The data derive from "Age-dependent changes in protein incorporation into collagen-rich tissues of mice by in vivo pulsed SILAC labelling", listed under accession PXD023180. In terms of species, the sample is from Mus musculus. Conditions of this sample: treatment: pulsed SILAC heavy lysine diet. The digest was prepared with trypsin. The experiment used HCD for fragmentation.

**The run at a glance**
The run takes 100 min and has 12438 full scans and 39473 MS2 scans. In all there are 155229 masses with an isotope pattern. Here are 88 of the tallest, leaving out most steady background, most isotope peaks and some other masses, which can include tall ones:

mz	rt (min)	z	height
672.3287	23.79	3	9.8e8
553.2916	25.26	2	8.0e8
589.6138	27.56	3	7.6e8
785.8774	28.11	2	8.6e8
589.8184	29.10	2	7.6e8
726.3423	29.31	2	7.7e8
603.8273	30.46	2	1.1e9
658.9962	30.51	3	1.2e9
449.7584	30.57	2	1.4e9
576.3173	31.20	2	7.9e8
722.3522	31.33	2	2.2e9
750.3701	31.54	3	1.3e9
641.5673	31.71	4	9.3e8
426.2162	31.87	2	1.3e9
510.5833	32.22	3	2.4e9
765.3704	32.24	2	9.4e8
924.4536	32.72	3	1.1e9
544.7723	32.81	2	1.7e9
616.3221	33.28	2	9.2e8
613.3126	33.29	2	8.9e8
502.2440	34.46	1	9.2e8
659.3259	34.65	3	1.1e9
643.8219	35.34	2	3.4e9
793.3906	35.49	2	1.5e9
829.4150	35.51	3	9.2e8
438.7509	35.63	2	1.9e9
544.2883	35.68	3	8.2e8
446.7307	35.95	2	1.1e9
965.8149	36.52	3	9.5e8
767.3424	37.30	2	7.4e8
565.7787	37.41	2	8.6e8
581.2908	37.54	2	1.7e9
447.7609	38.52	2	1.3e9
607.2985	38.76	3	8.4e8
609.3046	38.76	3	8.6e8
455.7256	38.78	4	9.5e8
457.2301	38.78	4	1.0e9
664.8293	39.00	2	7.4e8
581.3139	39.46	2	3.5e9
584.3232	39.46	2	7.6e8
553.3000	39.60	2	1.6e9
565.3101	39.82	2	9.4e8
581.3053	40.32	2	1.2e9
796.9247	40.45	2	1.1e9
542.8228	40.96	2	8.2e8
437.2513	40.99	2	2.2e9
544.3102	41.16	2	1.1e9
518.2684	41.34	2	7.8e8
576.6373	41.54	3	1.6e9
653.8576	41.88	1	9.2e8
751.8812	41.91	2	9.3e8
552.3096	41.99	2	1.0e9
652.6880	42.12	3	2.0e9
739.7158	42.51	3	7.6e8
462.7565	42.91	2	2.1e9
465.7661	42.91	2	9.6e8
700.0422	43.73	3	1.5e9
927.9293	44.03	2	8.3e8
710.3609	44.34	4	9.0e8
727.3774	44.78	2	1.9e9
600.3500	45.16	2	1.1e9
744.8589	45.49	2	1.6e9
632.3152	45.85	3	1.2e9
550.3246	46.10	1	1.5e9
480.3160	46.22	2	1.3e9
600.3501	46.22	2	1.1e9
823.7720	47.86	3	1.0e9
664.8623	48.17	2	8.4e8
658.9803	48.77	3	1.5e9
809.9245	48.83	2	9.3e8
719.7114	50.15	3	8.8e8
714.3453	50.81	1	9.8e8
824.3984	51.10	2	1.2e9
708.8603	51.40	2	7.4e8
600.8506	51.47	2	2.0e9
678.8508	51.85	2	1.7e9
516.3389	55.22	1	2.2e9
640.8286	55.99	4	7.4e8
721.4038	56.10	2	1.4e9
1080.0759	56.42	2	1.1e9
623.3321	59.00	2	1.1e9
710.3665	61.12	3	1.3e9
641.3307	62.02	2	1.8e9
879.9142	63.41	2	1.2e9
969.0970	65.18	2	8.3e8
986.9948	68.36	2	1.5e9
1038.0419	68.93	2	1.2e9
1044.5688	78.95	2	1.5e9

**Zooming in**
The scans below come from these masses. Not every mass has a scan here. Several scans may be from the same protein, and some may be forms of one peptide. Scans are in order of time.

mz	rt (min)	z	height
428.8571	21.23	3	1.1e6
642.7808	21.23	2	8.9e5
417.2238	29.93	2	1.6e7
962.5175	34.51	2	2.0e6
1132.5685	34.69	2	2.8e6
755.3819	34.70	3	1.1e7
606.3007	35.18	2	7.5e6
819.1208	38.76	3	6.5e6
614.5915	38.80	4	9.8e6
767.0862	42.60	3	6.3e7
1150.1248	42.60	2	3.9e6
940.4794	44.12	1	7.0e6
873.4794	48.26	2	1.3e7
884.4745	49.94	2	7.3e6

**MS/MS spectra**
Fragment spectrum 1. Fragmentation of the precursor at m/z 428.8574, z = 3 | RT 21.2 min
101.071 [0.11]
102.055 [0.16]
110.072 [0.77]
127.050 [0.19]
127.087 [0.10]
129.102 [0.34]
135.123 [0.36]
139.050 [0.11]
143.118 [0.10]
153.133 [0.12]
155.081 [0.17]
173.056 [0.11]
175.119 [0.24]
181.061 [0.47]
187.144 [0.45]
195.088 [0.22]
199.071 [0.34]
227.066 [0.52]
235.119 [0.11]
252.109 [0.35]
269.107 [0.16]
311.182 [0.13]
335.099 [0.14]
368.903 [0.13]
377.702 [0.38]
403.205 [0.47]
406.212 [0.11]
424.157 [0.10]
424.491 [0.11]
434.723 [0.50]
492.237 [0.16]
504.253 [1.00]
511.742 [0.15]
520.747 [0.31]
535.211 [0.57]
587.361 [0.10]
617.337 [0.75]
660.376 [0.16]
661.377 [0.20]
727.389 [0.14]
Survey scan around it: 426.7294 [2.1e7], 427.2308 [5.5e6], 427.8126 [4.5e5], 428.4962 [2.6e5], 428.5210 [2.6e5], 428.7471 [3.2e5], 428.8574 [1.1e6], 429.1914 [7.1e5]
Peptide call: EDGDGGHLTGNGR
Reliability: 0.99
Could also be: n/a
From: Collagen alpha-1(XII) chain (Col12a1, Q60847)
Peak annotations:
102.06: a1
110.07: imm(H)
173.06: int DG
175.12: y1
195.09: int GH
227.07: b2-H2O
252.11: int GGH
377.70: y7++
403.21: y4
406.21: y8++
434.72: y9++
492.24: y10++
504.25: y5
511.74: y11-H2O++
520.75: y11++
617.34: y6

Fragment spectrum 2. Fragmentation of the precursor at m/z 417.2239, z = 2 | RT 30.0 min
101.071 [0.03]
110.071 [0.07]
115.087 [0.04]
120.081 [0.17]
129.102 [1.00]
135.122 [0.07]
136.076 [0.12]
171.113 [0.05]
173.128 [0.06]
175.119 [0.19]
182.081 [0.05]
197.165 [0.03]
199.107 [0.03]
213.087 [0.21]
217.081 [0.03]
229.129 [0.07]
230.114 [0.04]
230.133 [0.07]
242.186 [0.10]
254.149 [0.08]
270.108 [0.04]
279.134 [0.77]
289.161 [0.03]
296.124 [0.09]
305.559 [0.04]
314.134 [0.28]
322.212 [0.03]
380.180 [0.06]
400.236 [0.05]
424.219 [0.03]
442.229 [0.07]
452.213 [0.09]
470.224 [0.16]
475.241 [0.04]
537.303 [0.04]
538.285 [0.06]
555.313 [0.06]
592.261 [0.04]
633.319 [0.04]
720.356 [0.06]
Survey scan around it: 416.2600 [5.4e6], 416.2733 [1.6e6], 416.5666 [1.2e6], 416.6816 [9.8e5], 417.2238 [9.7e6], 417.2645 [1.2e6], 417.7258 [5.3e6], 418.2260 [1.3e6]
Peptide call: LKPDTPY
Reliability: 0.98
Could also be: n/a
From: Collagen alpha-1(XII) chain (Col12a1, Q60847)
Peak annotations:
136.08: imm(Y)
182.08: y1
242.19: b2
279.13: y2
296.12: int PDT-H2O
314.13: int PDT
322.21: b3-NH3
380.18: y3
442.23: int KPDT
537.30: b5-H2O
538.29: b5-NH3
555.31: b5
592.26: y5
720.36: y6

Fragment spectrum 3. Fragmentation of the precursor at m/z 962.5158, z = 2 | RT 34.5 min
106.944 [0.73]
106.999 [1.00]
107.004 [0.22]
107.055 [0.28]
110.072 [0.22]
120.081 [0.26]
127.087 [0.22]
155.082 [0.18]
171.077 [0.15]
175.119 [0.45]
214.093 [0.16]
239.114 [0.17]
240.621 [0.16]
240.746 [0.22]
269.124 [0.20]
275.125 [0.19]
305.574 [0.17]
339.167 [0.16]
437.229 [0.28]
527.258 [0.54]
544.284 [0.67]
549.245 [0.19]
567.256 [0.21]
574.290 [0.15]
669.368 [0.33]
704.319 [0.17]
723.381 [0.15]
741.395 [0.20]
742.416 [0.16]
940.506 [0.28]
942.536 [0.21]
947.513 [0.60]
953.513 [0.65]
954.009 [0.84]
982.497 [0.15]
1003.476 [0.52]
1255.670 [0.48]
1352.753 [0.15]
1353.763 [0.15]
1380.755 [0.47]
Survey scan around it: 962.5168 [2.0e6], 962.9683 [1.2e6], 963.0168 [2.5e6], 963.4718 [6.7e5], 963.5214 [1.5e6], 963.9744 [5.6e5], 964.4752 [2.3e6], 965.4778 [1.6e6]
Peptide call: SPVAGTRPSESIVVPGNTR
Reliability: 0.90
Could also be: n/a
From: Collagen alpha-1(XII) chain (Col12a1, Q60847)
Peak annotations:
175.12: y1
269.12: int PGN
527.26: y5-NH3
544.28: y5
669.37: b7
742.42: y7
942.54: y9
953.51: precursor-H2O++
954.01: precursor-NH3++
982.50: b10
1255.67: y12
1352.75: a14
1353.76: a14 isotope
1380.76: b14

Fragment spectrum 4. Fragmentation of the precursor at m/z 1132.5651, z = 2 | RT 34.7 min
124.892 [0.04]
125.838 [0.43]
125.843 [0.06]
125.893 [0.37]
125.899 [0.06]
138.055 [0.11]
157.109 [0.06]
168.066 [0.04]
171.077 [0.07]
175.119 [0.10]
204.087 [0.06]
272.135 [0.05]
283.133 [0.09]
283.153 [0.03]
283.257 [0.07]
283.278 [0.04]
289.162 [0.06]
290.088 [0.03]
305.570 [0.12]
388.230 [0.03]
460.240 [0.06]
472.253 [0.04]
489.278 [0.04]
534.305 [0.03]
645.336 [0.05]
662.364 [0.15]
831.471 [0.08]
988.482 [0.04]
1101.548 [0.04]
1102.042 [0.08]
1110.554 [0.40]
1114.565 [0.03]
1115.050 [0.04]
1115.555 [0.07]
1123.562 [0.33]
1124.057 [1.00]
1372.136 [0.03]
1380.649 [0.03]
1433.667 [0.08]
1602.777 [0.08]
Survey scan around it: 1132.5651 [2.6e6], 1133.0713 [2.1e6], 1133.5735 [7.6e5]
Peptide call: RITYQPSTGEGNEQTITVGGR
Reliability: 0.90
Could also be: n/a
From: Collagen alpha-1(XII) chain (Col12a1, Q60847)
Peak annotations:
157.11: y1-H2O
175.12: y1
272.14: y3-NH3
289.16: y3
388.23: y4
472.25: y5-NH3
489.28: y5
534.31: b4
645.34: b5-NH3
662.36: b5
831.47: y8
1115.56: b10-H2O
1123.56: precursor-H2O++
1124.06: precursor-NH3++
1433.67: b13
1602.78: y16

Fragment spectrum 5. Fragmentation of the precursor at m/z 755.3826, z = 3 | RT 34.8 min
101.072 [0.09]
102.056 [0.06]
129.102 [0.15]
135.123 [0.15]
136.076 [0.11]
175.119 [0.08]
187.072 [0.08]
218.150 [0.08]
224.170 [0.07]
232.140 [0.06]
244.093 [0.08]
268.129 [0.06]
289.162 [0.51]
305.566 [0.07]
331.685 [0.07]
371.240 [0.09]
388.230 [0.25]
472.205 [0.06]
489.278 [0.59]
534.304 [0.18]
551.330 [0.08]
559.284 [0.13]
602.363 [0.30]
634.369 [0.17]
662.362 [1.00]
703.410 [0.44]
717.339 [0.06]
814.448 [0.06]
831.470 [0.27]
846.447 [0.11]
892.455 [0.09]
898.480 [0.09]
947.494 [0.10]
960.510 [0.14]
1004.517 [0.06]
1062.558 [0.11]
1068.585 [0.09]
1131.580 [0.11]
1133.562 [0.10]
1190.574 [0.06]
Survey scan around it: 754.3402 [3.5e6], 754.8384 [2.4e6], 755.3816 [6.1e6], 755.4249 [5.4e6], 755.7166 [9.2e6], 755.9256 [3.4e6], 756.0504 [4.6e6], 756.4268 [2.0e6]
The same neutral mass as scan 4, at another charge and at about the same time. Recurring here: that scan's b4, b5, y1, y3, y4, y5 and y8.
Peptide call: RITYQPSTGEGNEQTITVGGR
Reliability: 0.99
Could also be: n/a
From: Collagen alpha-1(XII) chain (Col12a1, Q60847)
Peak annotations:
101.07: imm(Q)
102.06: imm(E)
136.08: imm(Y)
175.12: y1
187.07: int GE
232.14: y2
244.09: int NE
289.16: y3
331.69: b5++
371.24: b3
388.23: y4
472.21: int PSTGE
489.28: y5
534.30: b4
602.36: y6
634.37: a5
662.36: b5
703.41: y7
717.34: b13++
814.45: y8-NH3
831.47: y8
846.45: b7
947.49: b8
960.51: y9
1004.52: b9
1131.58: y11
1133.56: b10
1190.57: b11

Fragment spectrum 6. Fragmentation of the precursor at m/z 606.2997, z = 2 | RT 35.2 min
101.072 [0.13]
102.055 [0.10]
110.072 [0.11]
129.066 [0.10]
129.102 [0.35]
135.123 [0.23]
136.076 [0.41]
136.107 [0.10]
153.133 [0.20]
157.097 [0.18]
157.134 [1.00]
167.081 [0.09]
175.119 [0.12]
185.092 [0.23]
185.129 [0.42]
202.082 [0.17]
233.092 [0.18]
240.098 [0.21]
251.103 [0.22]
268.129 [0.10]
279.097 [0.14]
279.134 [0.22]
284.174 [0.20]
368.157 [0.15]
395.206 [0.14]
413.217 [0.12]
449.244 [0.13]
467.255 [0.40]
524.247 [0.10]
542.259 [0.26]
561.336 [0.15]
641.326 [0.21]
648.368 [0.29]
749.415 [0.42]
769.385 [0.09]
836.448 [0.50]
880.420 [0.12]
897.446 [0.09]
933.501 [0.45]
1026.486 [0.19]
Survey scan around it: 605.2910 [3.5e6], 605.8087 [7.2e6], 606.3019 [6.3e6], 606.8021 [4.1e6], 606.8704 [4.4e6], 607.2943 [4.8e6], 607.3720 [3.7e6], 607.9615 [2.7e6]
Peptide call: YDPSTSSLSVR
Reliability: 0.99
Could also be: n/a
From: Collagen alpha-1(XII) chain (Col12a1, Q60847)
Peak annotations:
136.08: imm(Y)
175.12: y1
251.10: a2
279.10: b2
467.26: y9++
561.34: y5
648.37: y6
749.42: y7
836.45: y8
933.50: y9

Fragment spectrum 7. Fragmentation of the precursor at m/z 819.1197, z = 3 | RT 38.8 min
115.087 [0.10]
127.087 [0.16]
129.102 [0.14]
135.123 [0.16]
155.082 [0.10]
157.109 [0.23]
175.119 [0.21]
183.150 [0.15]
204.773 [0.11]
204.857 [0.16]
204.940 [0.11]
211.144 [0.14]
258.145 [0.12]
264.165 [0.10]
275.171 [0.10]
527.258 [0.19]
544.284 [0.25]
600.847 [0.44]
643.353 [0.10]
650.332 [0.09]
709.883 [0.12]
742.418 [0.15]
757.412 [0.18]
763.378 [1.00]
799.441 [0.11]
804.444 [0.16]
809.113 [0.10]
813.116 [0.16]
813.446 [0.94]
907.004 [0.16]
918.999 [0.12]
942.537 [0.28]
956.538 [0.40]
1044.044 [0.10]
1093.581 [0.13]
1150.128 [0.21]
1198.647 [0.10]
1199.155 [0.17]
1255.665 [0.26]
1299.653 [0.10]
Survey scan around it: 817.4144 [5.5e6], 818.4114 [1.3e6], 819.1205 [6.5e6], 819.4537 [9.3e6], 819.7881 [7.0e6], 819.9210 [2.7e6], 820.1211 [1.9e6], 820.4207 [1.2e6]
Against scan 3, the neutral mass is about 531.32 Da heavier. Shared peaks include scan 3's y1, y5, y7, y9 and y12.
Peptide call: RIVYSPVAGTRPSESIVVPGNTR
Reliability: 0.90
Could also be: n/a
From: Collagen alpha-1(XII) chain (Col12a1, Q60847)
Peak annotations:
127.09: b2-NH3++
155.08: int PG
157.11: y1-H2O
175.12: y1
527.26: y5-NH3
544.28: y5
600.85: b11++
643.35: y6
742.42: y7
757.41: b14++
813.12: precursor-H2O+++
813.45: precursor-NH3+++
907.00: b17++
919.00: y18++
942.54: y9
956.54: b18++
1044.04: y20++
1093.58: y21++
1150.13: y22++
1255.67: y12

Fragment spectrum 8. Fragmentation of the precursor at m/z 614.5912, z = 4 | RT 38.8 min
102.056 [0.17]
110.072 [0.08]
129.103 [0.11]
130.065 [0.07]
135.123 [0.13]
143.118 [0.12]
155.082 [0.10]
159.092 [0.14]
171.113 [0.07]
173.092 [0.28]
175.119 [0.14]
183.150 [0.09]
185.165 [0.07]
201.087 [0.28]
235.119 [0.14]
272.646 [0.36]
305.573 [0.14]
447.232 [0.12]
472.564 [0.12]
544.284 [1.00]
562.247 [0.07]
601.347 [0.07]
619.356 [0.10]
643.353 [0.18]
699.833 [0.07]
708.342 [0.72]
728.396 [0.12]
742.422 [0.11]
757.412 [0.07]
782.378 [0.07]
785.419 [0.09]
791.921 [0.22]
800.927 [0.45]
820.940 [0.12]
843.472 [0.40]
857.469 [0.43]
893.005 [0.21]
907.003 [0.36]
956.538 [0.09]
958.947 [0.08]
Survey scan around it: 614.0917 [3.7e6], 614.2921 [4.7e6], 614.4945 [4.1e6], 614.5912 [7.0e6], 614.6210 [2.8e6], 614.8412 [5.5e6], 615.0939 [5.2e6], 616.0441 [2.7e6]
The same neutral mass as scan 7, in a different charge state and at about the same time. Shared peaks include that scan's b14++, b17++, b18++, y1, y5, y6 and y7.
Peptide call: RIVYSPVAGTRPSESIVVPGNTR
Reliability: 0.90
Could also be: n/a
From: Collagen alpha-1(XII) chain (Col12a1, Q60847)
Peak annotations:
102.06: imm(E)
143.12: int VA-CO
155.08: int PG
171.11: int VA
175.12: y1
272.65: y5++
447.23: y4
544.28: y5
601.35: b5-H2O
619.36: b5
643.35: y6
742.42: y7
757.41: b14++
785.42: y15++
791.92: b15-H2O++
800.93: b15++
820.94: y16++
857.47: b16++
907.00: b17++
956.54: b18++

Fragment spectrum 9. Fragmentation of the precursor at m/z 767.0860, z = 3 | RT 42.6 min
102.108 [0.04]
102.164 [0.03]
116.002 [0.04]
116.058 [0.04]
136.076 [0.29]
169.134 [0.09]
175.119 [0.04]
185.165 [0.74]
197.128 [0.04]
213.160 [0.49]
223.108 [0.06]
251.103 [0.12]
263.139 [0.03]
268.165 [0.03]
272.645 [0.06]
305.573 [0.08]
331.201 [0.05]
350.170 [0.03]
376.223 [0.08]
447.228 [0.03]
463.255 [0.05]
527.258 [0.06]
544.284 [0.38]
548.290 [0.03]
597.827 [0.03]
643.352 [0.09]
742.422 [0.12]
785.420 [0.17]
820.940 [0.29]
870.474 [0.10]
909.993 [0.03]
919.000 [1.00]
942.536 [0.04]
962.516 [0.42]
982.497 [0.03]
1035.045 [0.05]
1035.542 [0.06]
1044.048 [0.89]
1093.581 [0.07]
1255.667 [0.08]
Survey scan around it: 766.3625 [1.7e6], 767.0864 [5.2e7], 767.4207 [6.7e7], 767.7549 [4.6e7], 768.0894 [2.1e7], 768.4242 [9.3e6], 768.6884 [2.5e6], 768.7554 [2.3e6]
Relative to scan 8, the neutral mass is about 156.10 Da lighter. Shared peaks include that scan's y1, y4, y5, y5++, y6, y7, y15++ and y16++. Moved by the same mass: scan 8's b5 to 463.26 (b4 here).
Peptide call: IVYSPVAGTRPSESIVVPGNTR
Reliability: 0.99
Could also be: n/a
From: Collagen alpha-1(XII) chain (Col12a1, Q60847)
Peak annotations:
136.08: imm(Y)
169.13: int PV-CO
175.12: y1
185.17: a2
197.13: int PV
213.16: b2
223.11: int YS-CO
251.10: int YS
263.14: int VY
268.17: int PVA
272.65: y5++
350.17: int VYS
376.22: b3
447.23: y4
463.26: b4
527.26: y5-NH3
544.28: y5
643.35: y6
742.42: y7
785.42: y15++
820.94: y16++
870.47: y17++
909.99: y18-H2O++
919.00: y18++
942.54: y9
962.52: y19++
1035.05: y20-H2O++
1035.54: y20-NH3++
1044.05: y20++
1093.58: y21++
1255.67: y12

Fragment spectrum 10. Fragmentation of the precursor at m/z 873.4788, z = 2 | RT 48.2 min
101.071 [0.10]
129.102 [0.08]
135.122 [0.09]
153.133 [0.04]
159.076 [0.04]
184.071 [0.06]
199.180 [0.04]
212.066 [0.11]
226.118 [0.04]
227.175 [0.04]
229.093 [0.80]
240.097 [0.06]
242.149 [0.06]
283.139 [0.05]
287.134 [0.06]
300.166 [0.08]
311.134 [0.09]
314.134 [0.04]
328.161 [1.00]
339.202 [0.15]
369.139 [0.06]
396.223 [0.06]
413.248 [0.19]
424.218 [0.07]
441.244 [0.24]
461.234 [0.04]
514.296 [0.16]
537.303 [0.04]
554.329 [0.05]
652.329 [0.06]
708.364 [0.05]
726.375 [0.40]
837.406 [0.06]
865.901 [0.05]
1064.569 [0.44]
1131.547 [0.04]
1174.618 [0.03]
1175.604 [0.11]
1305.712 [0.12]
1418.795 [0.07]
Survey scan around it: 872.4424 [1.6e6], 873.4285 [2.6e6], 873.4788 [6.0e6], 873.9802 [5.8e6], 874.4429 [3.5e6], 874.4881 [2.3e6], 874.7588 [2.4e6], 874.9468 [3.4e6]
Peptide call: NNVILQPLQPDTPYK(+6)
Reliability: 0.99
Could also be: n/a
From: Collagen alpha-1(XII) chain (Col12a1, Q60847)
Peak annotations:
101.07: imm(Q)
135.12: y1-H2O
153.13: y1
199.18: int IL-CO
212.07: b2-NH3
226.12: int QP
227.18: int IL
229.09: b2
242.15: int LQ
300.17: a3
311.13: b3-NH3
314.13: int PDT
328.16: b3
339.20: int LQP
396.22: y3-NH3
413.25: y3
424.22: b4-NH3
441.24: b4
514.30: y4
537.30: b5-NH3
554.33: b5
652.33: int PLQPDT
708.36: y6-H2O
726.38: y6
837.41: y7-NH3
1064.57: y9
1174.62: y10-H2O
1175.60: y10-NH3
1305.71: y11
1418.80: y12

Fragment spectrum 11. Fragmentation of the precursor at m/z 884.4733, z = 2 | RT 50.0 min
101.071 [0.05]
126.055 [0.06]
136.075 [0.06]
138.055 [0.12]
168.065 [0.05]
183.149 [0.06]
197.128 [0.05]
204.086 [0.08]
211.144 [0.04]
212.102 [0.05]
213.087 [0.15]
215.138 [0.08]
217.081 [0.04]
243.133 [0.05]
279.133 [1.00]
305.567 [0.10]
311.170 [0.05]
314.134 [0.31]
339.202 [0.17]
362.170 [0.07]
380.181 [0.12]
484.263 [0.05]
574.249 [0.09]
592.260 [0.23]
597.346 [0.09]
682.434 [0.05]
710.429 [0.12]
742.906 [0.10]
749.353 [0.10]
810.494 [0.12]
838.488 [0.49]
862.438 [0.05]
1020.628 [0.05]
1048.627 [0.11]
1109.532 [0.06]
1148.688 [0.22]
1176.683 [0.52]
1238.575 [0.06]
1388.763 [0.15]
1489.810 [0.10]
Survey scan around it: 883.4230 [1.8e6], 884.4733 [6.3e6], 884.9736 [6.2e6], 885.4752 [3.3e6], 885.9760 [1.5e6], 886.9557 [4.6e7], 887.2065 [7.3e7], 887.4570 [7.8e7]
Peptide call: RNNVILQPLQPDTPY
Reliability: 0.99
Could also be: n/a
From: Collagen alpha-1(XII) chain (Col12a1, Q60847)
Peak annotations:
101.07: imm(Q)
136.08: imm(Y)
183.15: int PL-CO
211.14: int PL
213.09: int PD
217.08: int DT
279.13: y2
314.13: int PDT
339.20: int LQP
362.17: y3-H2O
380.18: y3
484.26: b4
574.25: y5-H2O
592.26: y5
597.35: b5
682.43: a6
710.43: b6
810.49: a7
838.49: b7
1020.63: a9
1048.63: b9
1148.69: a10
1176.68: b10
1388.76: b12
1489.81: b13

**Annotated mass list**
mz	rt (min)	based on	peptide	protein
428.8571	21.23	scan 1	EDGDGGHLTGNGR	Col12a1
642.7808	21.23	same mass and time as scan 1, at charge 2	EDGDGGHLTGNGR	Col12a1
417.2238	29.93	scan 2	LKPDTPY	Col12a1
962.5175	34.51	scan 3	SPVAGTRPSESIVVPGNTR	Col12a1
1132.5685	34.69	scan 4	RITYQPSTGEGNEQTITVGGR	Col12a1
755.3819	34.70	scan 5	RITYQPSTGEGNEQTITVGGR	Col12a1
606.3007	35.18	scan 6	YDPSTSSLSVR	Col12a1
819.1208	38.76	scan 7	RIVYSPVAGTRPSESIVVPGNTR	Col12a1
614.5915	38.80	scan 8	RIVYSPVAGTRPSESIVVPGNTR	Col12a1
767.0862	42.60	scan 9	IVYSPVAGTRPSESIVVPGNTR	Col12a1
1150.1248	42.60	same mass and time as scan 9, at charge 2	IVYSPVAGTRPSESIVVPGNTR	Col12a1
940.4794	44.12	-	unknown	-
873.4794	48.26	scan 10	NNVILQPLQPDTPYK(+6)	Col12a1
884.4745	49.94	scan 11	RNNVILQPLQPDTPY	Col12a1

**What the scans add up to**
- Scans 1, 2, 3, 4, 5, 6, 7, 8, 9, 10 and 11: 9 peptides of Collagen alpha-1(XII) chain (Col12a1, Q60847). These scans cover residues 1786-1806, 1815-1821, 1855-1865, 1967-1989, 2079-2094 and 2102-2114 of its 3120 residues.